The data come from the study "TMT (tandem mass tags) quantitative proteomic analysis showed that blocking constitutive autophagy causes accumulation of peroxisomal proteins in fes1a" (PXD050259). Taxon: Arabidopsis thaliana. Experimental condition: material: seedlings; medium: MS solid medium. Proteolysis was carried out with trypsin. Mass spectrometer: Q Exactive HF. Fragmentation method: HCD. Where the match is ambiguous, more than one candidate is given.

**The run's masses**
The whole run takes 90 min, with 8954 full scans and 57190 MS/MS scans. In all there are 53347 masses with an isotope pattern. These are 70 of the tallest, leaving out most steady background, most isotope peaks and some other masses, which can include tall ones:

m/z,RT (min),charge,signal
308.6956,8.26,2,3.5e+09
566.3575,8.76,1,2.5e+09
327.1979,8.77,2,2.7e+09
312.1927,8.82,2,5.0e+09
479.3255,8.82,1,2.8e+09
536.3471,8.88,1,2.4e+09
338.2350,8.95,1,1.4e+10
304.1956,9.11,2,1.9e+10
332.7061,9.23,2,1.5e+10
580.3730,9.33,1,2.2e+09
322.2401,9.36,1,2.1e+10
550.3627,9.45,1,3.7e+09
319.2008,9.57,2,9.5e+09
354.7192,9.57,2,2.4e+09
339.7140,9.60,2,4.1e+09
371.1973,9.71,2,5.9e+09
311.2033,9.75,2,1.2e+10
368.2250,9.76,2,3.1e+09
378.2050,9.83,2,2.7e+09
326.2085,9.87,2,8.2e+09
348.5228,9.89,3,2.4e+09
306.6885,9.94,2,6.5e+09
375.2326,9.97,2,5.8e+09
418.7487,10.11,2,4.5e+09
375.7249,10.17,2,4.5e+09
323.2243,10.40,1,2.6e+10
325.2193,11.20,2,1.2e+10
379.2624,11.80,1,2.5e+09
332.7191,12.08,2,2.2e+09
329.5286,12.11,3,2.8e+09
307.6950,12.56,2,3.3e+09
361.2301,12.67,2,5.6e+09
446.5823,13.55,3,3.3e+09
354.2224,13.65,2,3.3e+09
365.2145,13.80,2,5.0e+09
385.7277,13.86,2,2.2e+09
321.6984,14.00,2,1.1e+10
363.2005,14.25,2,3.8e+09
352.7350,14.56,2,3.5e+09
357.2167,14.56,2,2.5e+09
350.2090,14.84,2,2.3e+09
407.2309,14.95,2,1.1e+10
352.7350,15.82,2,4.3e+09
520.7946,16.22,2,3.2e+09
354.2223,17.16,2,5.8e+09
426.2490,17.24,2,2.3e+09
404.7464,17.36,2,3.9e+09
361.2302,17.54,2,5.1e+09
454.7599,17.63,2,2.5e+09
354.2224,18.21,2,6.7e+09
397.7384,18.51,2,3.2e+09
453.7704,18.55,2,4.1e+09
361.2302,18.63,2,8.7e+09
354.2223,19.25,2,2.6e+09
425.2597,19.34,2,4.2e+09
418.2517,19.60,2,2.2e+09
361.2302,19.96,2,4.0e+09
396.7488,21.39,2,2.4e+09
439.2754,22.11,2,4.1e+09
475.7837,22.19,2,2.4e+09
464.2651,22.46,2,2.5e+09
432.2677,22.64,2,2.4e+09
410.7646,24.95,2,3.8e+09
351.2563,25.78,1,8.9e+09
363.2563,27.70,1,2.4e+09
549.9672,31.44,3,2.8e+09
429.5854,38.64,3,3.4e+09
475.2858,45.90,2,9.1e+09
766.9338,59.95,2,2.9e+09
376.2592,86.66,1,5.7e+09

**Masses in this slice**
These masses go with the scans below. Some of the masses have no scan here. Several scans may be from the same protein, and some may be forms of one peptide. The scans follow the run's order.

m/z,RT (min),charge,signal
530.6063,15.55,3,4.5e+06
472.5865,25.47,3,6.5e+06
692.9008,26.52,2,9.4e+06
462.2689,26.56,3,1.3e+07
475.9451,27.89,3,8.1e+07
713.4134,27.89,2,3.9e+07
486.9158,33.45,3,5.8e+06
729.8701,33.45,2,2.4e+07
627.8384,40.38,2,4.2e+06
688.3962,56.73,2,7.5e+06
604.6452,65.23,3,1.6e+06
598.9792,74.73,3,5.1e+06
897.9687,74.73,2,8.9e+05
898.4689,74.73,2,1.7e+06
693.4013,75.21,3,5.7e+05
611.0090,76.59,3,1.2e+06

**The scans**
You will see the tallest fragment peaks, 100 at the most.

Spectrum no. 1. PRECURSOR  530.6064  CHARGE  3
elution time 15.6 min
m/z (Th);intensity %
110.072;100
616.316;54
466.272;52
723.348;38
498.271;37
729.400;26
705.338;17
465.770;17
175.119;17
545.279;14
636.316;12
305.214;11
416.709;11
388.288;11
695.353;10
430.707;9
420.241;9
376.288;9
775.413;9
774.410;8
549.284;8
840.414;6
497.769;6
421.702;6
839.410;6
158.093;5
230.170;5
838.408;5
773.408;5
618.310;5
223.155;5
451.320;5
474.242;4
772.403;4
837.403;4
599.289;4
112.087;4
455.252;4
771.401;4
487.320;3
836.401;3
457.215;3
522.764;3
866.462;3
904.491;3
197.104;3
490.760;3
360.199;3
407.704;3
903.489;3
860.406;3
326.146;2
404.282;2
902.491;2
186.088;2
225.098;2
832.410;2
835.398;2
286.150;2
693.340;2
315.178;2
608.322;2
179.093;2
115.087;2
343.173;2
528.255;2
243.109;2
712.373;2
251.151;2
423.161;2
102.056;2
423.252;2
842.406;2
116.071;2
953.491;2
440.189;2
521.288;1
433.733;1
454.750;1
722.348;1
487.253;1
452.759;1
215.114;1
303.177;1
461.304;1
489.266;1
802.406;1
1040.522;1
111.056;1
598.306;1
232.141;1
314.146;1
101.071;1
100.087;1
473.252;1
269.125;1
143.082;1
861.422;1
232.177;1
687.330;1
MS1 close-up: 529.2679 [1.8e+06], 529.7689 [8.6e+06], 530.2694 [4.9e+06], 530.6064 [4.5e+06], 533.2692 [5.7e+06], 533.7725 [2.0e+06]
Ion assignments: 175.119 -> y1, 303.177 -> y2, 360.199 -> y3, 474.242 -> y4, 545.279 -> y5, 616.316 -> y6, 729.400 -> y7, 866.462 -> y8, 433.733 -> y8^2, 953.491 -> y9, 1040.522 -> y10, 420.241 -> b1, 549.284 -> b2, 636.316 -> b3, 723.348 -> b4, 860.406 -> b5, 430.707 -> b5^2, 487.253 -> b6^2, 522.764 -> b7^2, 158.093 -> y1-17, 286.150 -> y2-17, 343.173 -> y3-17, 457.215 -> y4-17, 528.255 -> y5-17, 599.289 -> y6-17, 712.373 -> y7-17, 618.310 -> b3-18, 705.338 -> b4-18, 421.702 -> b5-18^2, 521.288 -> a2, 608.322 -> a3, 695.353 -> a4, 832.410 -> a5, 115.087 -> AA-28 internal, 143.082 -> AA internal, 186.088 -> AN internal, 197.104 -> SH-28 internal, 223.155 -> HI-28 internal, 225.098 -> SH internal, 243.109 -> ANG internal, 251.151 -> HI internal, 314.146 -> AANG internal, 101.071 -> immonium Q, 102.056 -> immonium E, 110.072 -> immonium H, 112.087 -> immonium R-17, 305.214 -> intact tag
Rank 1: [+304.2071]-DESSHIAANGQR via the M+1 peak
Estimated confidence: 0.99
Other contenders: -

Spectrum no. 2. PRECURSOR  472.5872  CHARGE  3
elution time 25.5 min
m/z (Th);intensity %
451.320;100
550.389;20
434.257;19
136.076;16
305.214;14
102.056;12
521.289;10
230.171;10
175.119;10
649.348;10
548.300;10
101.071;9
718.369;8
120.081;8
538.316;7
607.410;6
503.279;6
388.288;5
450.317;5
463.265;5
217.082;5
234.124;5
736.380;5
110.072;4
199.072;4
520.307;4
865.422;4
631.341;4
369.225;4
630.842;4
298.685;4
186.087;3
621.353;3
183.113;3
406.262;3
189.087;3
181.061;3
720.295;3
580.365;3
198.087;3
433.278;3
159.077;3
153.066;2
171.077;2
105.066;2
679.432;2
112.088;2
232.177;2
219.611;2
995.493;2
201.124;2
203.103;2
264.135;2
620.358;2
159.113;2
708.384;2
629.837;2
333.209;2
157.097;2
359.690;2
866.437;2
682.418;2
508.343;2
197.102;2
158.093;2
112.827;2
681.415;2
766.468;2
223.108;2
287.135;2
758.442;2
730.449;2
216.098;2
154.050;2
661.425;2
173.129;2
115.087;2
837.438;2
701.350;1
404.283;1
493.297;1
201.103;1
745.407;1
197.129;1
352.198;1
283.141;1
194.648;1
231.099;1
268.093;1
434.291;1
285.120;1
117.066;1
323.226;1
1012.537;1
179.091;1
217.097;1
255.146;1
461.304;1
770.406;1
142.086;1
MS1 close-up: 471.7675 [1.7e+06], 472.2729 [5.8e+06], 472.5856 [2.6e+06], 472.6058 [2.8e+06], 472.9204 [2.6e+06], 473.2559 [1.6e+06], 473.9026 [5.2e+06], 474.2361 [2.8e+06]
Ion assignments: 451.320 -> y1, 550.389 -> y2, 607.410 -> y3, 159.077 -> b2, 287.135 -> b3, 434.291 -> y1-17, 661.425 -> y4-17, 720.295 -> b8-18, 186.087 -> GAG internal, 101.071 -> immonium Q, 136.076 -> immonium Y, 305.214 -> intact tag
Rank 1: TGQGSSYGAGVK[+304.2071]
Estimated confidence: 0.55
Other contenders: -

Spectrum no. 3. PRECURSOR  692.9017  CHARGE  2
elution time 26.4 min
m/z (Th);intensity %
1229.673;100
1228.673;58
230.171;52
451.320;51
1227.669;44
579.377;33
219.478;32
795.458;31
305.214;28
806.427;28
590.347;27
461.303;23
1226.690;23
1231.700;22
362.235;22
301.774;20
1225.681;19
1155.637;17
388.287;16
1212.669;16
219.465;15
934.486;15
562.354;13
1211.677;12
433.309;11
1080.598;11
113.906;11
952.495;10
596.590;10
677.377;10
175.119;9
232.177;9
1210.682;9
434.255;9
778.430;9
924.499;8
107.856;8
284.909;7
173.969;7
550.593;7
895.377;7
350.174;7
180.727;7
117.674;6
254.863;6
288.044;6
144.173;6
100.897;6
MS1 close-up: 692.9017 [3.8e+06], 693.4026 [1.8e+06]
Ion assignments: 451.320 -> y1, 579.377 -> y2, 795.458 -> y4, 924.499 -> y5, 362.235 -> b1, 461.303 -> b2, 590.347 -> b3, 677.377 -> b4, 806.427 -> b5, 934.486 -> b6, 778.430 -> y4-17, 433.309 -> a2, 562.354 -> a3, 305.214 -> intact tag
Rank 1: [+304.2071]-GVESEQK[+304.2071]
Estimated confidence: 0.99
Other contenders: -

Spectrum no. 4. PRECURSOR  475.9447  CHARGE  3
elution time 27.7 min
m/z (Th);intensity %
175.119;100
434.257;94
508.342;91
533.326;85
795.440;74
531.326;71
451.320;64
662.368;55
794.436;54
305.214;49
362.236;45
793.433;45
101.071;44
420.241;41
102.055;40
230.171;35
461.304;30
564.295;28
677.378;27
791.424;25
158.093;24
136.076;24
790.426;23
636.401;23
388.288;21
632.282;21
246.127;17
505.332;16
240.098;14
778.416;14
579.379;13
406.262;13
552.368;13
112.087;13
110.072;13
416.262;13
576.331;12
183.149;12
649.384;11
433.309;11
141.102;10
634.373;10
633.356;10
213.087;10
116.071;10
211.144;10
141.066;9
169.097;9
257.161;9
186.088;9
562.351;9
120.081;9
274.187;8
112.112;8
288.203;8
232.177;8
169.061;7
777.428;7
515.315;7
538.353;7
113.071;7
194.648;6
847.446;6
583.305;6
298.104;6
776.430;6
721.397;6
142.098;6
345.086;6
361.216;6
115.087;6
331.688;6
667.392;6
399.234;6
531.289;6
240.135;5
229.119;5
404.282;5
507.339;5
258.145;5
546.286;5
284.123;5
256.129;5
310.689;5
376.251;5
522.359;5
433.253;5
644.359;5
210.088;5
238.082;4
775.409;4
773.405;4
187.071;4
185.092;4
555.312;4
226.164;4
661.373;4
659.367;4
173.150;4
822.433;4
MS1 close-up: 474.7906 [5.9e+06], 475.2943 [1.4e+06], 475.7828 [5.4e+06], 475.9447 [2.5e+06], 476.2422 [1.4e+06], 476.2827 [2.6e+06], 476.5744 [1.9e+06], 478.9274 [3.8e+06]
Ion assignments: 451.320 -> y1, 226.164 -> y1^2, 508.342 -> y2, 579.379 -> y3, 636.401 -> y4, 434.257 -> b1, 533.326 -> b2, 662.368 -> b3, 790.426 -> b4, 847.446 -> b5, 433.309 -> y1-18, 562.351 -> y3-17, 515.315 -> b2-18, 644.359 -> b3-18, 773.405 -> b4-17, 406.262 -> a1, 505.332 -> a2, 634.373 -> a3, 186.088 -> GAG internal, 101.071 -> immonium Q, 102.055 -> immonium E, 305.214 -> intact tag
Rank 1: [+304.2071]-EVEQGAGK[+304.2071]
Estimated confidence: 0.99
Other contenders: -

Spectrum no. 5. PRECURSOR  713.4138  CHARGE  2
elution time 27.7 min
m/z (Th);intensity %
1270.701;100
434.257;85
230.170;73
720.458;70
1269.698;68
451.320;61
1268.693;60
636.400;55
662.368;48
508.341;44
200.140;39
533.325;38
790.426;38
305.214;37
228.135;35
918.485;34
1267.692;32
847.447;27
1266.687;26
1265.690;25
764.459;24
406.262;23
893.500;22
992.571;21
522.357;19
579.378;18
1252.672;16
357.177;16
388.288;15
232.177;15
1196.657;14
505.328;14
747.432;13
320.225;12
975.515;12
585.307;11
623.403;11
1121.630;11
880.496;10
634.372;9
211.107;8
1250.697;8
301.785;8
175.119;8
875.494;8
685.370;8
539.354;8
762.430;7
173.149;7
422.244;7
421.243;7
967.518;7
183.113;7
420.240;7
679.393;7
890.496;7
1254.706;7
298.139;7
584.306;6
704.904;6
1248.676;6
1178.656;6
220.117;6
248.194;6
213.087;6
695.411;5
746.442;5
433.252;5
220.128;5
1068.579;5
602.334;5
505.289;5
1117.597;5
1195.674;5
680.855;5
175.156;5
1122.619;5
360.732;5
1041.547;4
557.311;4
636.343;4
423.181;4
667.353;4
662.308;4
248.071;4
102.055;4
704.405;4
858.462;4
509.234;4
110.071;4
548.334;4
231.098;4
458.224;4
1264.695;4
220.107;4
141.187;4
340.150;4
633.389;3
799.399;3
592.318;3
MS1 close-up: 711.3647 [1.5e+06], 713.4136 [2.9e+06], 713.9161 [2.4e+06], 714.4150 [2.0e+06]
The same neutral mass as scan 4, at another charge and at about the same time. The peaks in common include that scan's b2, b3, b4, b5, y1, y2, y3 and y4.
Ion assignments: 451.320 -> y1, 508.341 -> y2, 579.378 -> y3, 636.400 -> y4, 764.459 -> y5, 893.500 -> y6, 992.571 -> y7, 434.257 -> b1, 533.325 -> b2, 662.368 -> b3, 790.426 -> b4, 847.447 -> b5, 918.485 -> b6, 975.515 -> b7, 747.432 -> y5-17, 875.494 -> y6-18, 406.262 -> a1, 505.328 -> a2, 634.372 -> a3, 762.430 -> a4, 890.496 -> a6, 704.405 -> precursor-18^2, 704.904 -> precursor-17^2, 357.177 -> VEQ internal, 102.055 -> immonium E, 305.214 -> intact tag
Rank 1: [+304.2071]-EVEQGAGK[+304.2071]
Estimated confidence: 0.99
Other contenders: -

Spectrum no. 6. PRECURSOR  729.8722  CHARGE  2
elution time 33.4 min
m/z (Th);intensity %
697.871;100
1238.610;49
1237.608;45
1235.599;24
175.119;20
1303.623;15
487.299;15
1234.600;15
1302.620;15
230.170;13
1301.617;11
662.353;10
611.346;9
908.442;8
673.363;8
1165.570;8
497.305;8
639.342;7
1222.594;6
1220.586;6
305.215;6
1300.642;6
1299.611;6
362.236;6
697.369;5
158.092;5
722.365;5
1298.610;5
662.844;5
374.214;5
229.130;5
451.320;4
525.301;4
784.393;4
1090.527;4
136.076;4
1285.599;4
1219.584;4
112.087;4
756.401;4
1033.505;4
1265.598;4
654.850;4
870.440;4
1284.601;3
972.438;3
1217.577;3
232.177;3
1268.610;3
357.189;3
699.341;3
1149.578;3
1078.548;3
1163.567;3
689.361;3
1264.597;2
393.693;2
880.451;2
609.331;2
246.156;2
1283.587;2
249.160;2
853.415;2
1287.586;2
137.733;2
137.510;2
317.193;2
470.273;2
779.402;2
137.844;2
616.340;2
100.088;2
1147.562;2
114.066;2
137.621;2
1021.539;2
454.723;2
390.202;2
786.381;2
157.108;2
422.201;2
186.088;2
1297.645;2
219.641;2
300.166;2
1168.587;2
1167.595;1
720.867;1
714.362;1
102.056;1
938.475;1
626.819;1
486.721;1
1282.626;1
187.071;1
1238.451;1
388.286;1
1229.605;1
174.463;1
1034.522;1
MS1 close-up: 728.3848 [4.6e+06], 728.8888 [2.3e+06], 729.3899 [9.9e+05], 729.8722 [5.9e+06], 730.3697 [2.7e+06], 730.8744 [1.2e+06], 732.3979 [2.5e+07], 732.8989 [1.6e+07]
Ion assignments: 175.119 -> y1, 246.156 -> y2, 317.193 -> y3, 374.214 -> y4, 487.299 -> y5, 616.340 -> y6, 673.363 -> y7, 362.236 -> b1, 525.301 -> b2, 639.342 -> b3, 786.381 -> b4, 972.438 -> b6, 157.108 -> y1-18, 158.092 -> y1-17, 229.130 -> y2-17, 300.166 -> y3-17, 357.189 -> y4-17, 470.273 -> y5-17, 756.401 -> y8-64, 870.440 -> y9-64, 1033.505 -> y10-64, 779.402 -> b5-64, 908.442 -> b6-64, 1078.548 -> b8-64, 1149.578 -> b9-64, 497.305 -> a2, 611.346 -> a3, 697.871 -> precursor-64^2, 720.867 -> precursor-18^2, 102.056 -> immonium E, 112.087 -> immonium R-17, 136.076 -> immonium Y, 305.215 -> intact tag
Rank 1: [+304.2071]-GYNM[+15.9949]GELGAAR
Estimated confidence: 0.99
Other contenders: -

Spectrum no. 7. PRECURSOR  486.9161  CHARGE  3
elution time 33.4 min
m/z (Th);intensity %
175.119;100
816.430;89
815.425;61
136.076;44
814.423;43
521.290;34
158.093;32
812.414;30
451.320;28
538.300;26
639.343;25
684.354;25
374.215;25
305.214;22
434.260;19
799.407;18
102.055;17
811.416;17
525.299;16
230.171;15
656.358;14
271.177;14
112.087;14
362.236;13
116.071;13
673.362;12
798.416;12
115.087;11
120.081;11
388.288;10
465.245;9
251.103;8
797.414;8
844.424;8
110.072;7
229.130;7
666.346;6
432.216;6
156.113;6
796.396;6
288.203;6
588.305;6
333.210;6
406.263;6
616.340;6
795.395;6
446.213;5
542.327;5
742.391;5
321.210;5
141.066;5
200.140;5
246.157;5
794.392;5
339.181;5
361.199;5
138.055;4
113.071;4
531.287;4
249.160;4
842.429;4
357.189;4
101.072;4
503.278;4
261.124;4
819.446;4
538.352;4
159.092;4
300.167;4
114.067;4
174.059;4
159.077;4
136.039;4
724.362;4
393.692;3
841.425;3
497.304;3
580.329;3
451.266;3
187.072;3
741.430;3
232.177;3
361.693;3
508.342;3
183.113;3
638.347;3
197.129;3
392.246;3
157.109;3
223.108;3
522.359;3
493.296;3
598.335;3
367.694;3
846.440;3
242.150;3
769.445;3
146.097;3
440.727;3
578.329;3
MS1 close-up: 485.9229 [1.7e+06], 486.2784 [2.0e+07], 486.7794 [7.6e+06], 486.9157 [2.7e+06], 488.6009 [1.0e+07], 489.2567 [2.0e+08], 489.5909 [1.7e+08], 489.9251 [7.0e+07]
Same neutral mass as scan 6, in a different charge state and at about the same time. Recurring here: that scan's b1, b2, b3, y1, y2, y4, y6 and y7.
Ion assignments: 175.119 -> y1, 246.157 -> y2, 374.215 -> y4, 616.340 -> y6, 673.362 -> y7, 362.236 -> b1, 525.299 -> b2, 639.343 -> b3, 157.109 -> y1-18, 158.093 -> y1-17, 229.130 -> y2-17, 300.167 -> y3-17, 357.189 -> y4-17, 598.335 -> y6-18, 497.304 -> a2, 242.150 -> LGA internal, 102.055 -> immonium E, 112.087 -> immonium R-17, 136.076 -> immonium Y, 305.214 -> intact tag
Rank 1: [+304.2071]-GYNM[+15.9949]GELGAAR
Estimated confidence: 0.99
Other contenders: -

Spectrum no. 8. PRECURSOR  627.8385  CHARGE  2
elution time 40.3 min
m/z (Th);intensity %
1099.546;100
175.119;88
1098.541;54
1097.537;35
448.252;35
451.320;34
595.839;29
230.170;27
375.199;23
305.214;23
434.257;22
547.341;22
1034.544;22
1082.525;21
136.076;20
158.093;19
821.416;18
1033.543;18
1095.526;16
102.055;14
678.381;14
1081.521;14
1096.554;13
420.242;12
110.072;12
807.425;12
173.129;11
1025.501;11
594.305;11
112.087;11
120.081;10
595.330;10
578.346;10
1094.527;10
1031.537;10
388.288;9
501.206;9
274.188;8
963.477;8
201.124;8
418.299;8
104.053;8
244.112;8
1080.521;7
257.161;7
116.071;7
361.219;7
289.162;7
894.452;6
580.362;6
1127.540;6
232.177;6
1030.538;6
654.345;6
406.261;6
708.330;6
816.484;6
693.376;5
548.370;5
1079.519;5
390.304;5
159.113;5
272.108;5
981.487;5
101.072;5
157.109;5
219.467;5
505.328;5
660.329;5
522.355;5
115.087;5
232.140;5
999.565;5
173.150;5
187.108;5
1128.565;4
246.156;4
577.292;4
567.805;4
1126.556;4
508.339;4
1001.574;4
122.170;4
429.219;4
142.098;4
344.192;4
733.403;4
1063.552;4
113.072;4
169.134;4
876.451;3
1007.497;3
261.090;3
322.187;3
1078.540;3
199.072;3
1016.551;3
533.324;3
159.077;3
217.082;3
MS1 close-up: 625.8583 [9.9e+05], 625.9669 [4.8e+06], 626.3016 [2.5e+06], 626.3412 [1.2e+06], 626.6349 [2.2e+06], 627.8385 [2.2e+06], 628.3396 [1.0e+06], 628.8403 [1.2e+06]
Ion assignments: 175.119 -> y1, 274.188 -> y2, 361.219 -> y3, 448.252 -> y4, 577.292 -> y5, 708.330 -> y6, 821.416 -> y7, 434.257 -> b1, 547.341 -> b2, 678.381 -> b3, 807.425 -> b4, 894.452 -> b5, 981.487 -> b6, 157.109 -> y1-18, 158.093 -> y1-17, 257.161 -> y2-17, 344.192 -> y3-17, 876.451 -> b5-18, 963.477 -> b6-18, 406.261 -> a1, 102.055 -> immonium E, 104.053 -> immonium M, 112.087 -> immonium R-17, 305.214 -> intact tag
Rank 1: [+304.2071]-EIMESSVR
Estimated confidence: 0.99
Other contenders: -

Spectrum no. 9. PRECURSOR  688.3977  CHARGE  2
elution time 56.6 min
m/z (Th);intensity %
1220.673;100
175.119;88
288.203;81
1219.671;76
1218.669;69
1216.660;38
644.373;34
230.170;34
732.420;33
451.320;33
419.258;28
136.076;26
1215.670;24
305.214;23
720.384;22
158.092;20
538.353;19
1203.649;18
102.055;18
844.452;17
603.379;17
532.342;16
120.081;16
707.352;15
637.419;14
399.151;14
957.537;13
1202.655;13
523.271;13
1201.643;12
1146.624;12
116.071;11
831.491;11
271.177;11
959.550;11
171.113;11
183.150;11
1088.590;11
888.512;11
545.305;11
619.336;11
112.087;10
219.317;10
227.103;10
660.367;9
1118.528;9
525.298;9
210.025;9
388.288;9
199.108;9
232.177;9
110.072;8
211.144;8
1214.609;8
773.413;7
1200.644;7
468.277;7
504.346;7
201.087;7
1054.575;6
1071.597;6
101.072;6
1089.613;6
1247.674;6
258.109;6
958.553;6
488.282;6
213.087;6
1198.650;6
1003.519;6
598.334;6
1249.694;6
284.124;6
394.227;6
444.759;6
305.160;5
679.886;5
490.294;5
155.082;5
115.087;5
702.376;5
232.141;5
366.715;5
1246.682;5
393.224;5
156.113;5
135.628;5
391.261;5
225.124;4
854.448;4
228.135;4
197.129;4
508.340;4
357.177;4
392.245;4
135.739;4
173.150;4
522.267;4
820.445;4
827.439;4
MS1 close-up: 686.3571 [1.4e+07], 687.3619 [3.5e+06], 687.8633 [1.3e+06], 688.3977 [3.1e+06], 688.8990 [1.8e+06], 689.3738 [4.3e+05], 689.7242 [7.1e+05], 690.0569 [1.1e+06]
Ion assignments: 175.119 -> y1, 288.203 -> y2, 488.282 -> y4, 545.305 -> y5, 644.373 -> y6, 773.413 -> y7, 844.452 -> y8, 957.537 -> y9, 419.258 -> b1, 532.342 -> b2, 603.379 -> b3, 732.420 -> b4, 831.491 -> b5, 888.512 -> b6, 959.550 -> b7, 1088.590 -> b8, 158.092 -> y1-17, 271.177 -> y2-17, 391.261 -> a1, 504.346 -> a2, 679.886 -> precursor-17^2, 228.135 -> VGA internal, 258.109 -> GAE internal, 357.177 -> AEVG internal, 102.055 -> immonium E, 112.087 -> immonium R-17, 305.214 -> intact tag
Rank 1: [+304.2071]-NIAEVGAEIR
Estimated confidence: 0.99
Other contenders: -

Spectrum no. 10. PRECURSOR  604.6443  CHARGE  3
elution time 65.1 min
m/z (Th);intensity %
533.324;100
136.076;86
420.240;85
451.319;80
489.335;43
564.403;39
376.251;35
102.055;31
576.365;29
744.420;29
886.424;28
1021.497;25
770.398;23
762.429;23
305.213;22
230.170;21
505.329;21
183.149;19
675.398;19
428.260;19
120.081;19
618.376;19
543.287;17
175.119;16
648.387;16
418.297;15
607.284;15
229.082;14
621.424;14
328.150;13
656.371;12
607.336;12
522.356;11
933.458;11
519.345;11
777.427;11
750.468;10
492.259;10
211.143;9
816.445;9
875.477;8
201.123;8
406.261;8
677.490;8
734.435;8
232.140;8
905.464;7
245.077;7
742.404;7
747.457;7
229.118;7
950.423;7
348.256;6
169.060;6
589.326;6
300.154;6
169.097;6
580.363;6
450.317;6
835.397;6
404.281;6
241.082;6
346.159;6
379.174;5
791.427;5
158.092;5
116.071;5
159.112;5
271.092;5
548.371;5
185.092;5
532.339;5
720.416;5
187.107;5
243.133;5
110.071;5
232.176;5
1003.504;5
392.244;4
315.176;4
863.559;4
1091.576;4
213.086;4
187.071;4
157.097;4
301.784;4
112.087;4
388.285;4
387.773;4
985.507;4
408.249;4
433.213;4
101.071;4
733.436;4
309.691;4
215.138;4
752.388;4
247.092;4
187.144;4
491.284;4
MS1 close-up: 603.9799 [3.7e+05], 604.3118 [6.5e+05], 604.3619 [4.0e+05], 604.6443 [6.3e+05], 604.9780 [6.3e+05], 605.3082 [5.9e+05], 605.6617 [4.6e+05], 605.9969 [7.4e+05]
Ion assignments: 175.119 -> y1, 232.140 -> y2, 379.174 -> y3, 492.259 -> y4, 607.284 -> y5, 835.397 -> y7, 950.423 -> y8, 376.251 -> b1, 489.335 -> b2, 618.376 -> b3, 675.398 -> b4, 762.429 -> b5, 158.092 -> y1-17, 315.176 -> y3-64, 428.260 -> y4-64, 543.287 -> y5-64, 656.371 -> y6-64, 886.424 -> y8-64, 744.420 -> b5-18, 348.256 -> a1, 734.435 -> a5, 102.055 -> immonium E, 112.087 -> immonium R-17, 305.213 -> intact tag
Rank 1: [+304.2071]-AIEGSVDDLDLM[+15.9949]GR via the M+1 peak
Estimated confidence: 0.99
Other contenders: -

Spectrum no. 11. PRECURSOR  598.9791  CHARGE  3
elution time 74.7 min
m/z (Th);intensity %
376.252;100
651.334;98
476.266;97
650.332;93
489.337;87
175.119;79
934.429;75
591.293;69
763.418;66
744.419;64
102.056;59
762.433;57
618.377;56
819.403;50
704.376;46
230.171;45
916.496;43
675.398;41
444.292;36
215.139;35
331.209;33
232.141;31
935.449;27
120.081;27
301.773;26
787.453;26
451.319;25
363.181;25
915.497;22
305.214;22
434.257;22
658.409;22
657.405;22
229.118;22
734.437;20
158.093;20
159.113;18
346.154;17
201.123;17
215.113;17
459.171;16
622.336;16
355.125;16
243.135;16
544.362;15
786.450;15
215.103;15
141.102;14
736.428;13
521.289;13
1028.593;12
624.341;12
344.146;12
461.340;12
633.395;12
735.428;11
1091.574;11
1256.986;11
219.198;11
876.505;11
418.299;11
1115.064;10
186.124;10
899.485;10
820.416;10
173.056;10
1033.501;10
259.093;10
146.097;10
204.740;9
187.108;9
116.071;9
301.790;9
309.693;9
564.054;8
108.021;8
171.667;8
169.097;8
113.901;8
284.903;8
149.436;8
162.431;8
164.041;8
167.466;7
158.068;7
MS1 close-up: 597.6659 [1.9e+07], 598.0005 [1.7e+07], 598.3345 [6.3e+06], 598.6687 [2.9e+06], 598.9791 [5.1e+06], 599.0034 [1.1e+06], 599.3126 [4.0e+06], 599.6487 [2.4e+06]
Ion assignments: 175.119 -> y1, 232.141 -> y2, 363.181 -> y3, 476.266 -> y4, 591.293 -> y5, 704.376 -> y6, 819.403 -> y7, 934.429 -> y8, 1033.501 -> y9, 376.252 -> b1, 489.337 -> b2, 618.377 -> b3, 675.398 -> b4, 762.433 -> b5, 158.093 -> y1-17, 215.113 -> y2-17, 346.154 -> y3-17, 744.419 -> b5-18, 461.340 -> a2, 734.437 -> a5, 159.113 -> SV-28 internal, 169.097 -> SV-18 internal, 187.108 -> SV internal, 201.123 -> DL-28 internal, 215.103 -> VD internal, 215.139 -> IE-28 internal, 229.118 -> DL internal, 243.135 -> IE internal, 344.146 -> DDL internal, 459.171 -> DDLD internal, 102.056 -> immonium E, 305.214 -> intact tag
Rank 1: [+304.2071]-AIEGSVDDLDLMGR
Estimated confidence: 0.99
Other contenders: -
Likely also present: [+304.2071]-ESELIEENVLGVR (3+, m/z 597.67): 331.209 -> y3, 444.292 -> y4, 521.289 -> b2, 650.332 -> b3, 657.405 -> y6, 763.418 -> b4, 786.450 -> y7, 876.505 -> b5

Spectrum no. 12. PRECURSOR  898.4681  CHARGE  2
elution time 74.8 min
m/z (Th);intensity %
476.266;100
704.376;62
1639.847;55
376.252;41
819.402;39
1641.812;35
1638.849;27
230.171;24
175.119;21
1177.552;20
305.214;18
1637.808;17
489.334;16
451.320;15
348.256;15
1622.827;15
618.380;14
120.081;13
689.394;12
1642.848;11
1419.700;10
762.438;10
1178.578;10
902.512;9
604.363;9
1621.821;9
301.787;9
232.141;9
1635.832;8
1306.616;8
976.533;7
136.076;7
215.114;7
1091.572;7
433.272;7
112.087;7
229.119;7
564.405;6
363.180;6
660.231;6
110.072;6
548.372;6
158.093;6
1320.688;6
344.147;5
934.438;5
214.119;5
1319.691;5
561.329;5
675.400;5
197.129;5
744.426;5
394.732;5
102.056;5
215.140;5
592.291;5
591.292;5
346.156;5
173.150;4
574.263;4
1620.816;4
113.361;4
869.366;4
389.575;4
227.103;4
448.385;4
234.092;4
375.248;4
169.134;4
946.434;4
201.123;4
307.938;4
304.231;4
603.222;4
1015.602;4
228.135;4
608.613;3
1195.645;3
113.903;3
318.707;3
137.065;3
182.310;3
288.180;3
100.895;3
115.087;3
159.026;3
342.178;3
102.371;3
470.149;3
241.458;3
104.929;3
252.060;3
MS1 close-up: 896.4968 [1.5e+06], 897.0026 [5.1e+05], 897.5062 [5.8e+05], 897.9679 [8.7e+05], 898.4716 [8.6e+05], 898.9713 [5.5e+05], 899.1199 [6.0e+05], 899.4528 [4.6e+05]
Ion assignments: 175.119 -> y1, 232.141 -> y2, 363.180 -> y3, 476.266 -> y4, 591.292 -> y5, 704.376 -> y6, 819.402 -> y7, 934.438 -> y8, 1177.552 -> y11, 1306.616 -> y12, 1419.700 -> y13, 376.252 -> b1, 489.334 -> b2, 618.380 -> b3, 675.400 -> b4, 762.438 -> b5, 976.533 -> b7, 1091.572 -> b8, 1319.691 -> b10, 1620.816 -> b13, 158.093 -> y1-17, 215.114 -> y2-17, 346.156 -> y3-17, 574.263 -> y5-17, 744.426 -> b5-18, 348.256 -> a1, 201.123 -> DL-28 internal, 229.119 -> DL internal, 344.147 -> DDL internal, 102.056 -> immonium E, 112.087 -> immonium R-17, 305.214 -> intact tag, 592.291 -> y5+i, 1320.688 -> b10+i, 1621.821 -> b13+i, 1622.827 -> b13+2i
Rank 1: [+304.2071]-AIEGSVDDLDLMGR via the M+1 peak
Estimated confidence: 0.99
Other contenders: -

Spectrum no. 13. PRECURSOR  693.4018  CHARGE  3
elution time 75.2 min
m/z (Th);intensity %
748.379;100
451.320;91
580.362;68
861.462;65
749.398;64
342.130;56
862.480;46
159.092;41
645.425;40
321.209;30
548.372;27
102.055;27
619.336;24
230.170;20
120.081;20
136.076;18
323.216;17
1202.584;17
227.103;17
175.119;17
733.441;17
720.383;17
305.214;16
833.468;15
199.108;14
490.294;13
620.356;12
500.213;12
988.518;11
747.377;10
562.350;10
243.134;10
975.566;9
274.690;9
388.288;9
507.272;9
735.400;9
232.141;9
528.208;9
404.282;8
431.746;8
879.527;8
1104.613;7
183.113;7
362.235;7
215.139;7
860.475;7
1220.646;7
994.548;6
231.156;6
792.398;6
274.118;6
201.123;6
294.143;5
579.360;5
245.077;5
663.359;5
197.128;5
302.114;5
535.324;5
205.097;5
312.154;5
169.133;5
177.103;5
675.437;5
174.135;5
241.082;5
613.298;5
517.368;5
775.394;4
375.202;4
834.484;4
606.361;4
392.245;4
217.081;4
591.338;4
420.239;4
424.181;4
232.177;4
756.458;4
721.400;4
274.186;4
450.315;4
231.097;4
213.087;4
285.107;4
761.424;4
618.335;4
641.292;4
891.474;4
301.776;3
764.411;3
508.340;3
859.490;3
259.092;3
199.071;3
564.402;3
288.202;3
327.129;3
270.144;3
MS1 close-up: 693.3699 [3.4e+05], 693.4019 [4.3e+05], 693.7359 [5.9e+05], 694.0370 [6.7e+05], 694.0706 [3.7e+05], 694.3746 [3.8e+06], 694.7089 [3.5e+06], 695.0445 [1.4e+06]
Ion assignments: 451.320 -> y1, 548.372 -> y2, 274.690 -> y2^2, 645.425 -> y3, 323.216 -> y3^2, 392.245 -> b1, 507.272 -> b2, 620.356 -> b3, 749.398 -> b4, 862.480 -> b5, 975.566 -> b6, 1104.613 -> b7, 756.458 -> y4-18, 721.400 -> a4, 834.484 -> a5, 102.055 -> immonium E, 305.214 -> intact tag
Rank 1: [+304.2071]-SDIEILEVTEPPK[+304.2071]
Estimated confidence: 0.99
Other contenders: -
Likely also present: [+304.2071]-MVAELDEPVEQNFVR (3+, m/z 694.03): 175.119 -> y1, 274.186 -> y2, 535.324 -> b2, 606.361 -> b3, 663.359 -> y5, 735.400 -> b4, 792.398 -> y6, 988.518 -> y8

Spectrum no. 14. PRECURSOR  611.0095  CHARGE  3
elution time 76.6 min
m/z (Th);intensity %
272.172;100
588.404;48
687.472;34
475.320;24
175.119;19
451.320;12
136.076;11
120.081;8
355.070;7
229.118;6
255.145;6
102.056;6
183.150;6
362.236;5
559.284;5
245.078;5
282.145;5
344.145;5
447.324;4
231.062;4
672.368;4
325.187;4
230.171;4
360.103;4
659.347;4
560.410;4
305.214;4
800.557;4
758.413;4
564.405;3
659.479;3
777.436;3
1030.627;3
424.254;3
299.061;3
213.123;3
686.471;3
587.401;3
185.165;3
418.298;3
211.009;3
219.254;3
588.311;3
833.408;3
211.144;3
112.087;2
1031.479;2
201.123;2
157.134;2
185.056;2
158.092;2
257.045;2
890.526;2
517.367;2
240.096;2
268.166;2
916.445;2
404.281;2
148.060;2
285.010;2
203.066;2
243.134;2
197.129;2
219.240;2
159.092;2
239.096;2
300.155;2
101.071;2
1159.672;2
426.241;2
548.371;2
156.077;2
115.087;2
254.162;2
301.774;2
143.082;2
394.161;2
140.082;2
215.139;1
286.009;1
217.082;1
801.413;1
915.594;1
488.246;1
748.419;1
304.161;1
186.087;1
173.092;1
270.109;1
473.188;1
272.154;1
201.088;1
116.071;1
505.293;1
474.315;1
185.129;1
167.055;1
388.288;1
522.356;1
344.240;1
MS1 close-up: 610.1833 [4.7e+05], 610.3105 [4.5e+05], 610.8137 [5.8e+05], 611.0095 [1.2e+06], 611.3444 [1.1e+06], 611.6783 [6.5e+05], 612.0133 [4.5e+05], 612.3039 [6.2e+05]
Ion assignments: 175.119 -> y1, 272.172 -> y2, 488.246 -> y4, 559.284 -> y5, 672.368 -> y6, 801.413 -> y7, 916.445 -> y8, 362.236 -> b1, 475.320 -> b2, 588.404 -> b3, 687.472 -> b4, 800.557 -> b5, 158.092 -> y1-17, 254.162 -> y2-18, 255.145 -> y2-17, 447.324 -> a2, 560.410 -> a3, 659.479 -> a4, 157.134 -> LA-28 internal, 173.092 -> AT internal, 185.129 -> LA internal, 201.123 -> ID-28 internal, 203.066 -> DD-28 internal, 215.139 -> EL-28 internal, 217.082 -> TD internal, 229.118 -> ID internal, 231.062 -> DD internal, 243.134 -> EL internal, 245.078 -> DE internal, 344.145 -> IDD internal, 360.103 -> DDE internal, 473.188 -> IDDE internal, 102.056 -> immonium E, 112.087 -> immonium R-17, 305.214 -> intact tag
Rank 1: [+304.2071]-GLLVIDDELATDPR
Estimated confidence: 0.99
Other contenders: -

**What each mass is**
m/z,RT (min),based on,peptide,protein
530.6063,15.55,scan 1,[+304.2071]-DESSHIAANGQR via the M+1 peak,TOC75-3
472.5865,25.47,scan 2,TGQGSSYGAGVK[+304.2071] (uncertain),"TOC75-3, if the peptide is right"
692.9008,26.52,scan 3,[+304.2071]-GVESEQK[+304.2071],PER21
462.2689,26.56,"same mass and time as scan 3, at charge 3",[+304.2071]-GVESEQK[+304.2071],PER21
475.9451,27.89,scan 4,[+304.2071]-EVEQGAGK[+304.2071],TOC75-3
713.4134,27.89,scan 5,[+304.2071]-EVEQGAGK[+304.2071],TOC75-3
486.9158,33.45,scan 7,[+304.2071]-GYNM[+15.9949]GELGAAR,TOC75-3
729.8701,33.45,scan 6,[+304.2071]-GYNM[+15.9949]GELGAAR,TOC75-3
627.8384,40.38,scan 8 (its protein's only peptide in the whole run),[+304.2071]-EIMESSVR,VAR3 (rests on one peptide)
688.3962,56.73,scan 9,[+304.2071]-NIAEVGAEIR,TOC75-3
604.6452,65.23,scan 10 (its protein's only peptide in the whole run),[+304.2071]-AIEGSVDDLDLM[+15.9949]GR via the M+1 peak,ABCF5 (rests on one peptide)
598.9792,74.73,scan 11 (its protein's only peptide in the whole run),[+304.2071]-AIEGSVDDLDLMGR,ABCF5 (rests on one peptide)
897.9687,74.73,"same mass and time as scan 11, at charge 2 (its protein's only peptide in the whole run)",[+304.2071]-AIEGSVDDLDLMGR,ABCF5 (rests on one peptide)
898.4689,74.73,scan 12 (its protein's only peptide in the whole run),[+304.2071]-AIEGSVDDLDLMGR via the M+1 peak,ABCF5 (rests on one peptide)
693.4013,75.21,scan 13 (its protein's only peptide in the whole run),[+304.2071]-SDIEILEVTEPPK[+304.2071],ETFB (rests on one peptide)
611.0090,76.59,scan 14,[+304.2071]-GLLVIDDELATDPR,PER21

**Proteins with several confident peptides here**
- Scans 1, 4, 5, 6, 7 and 9: 4 peptides of Protein TOC75-3, chloroplastic (TOC75-3, Q9STE8). These scans cover residues 592-603, 683-690 and 725-745 of its 818 residues. Scan 2 may belong here too.
- Scans 3 and 14: 2 peptides of Peroxidase 21 (PER21, Q42580). These scans cover residues 88-94 and 267-280 of its 327 residues.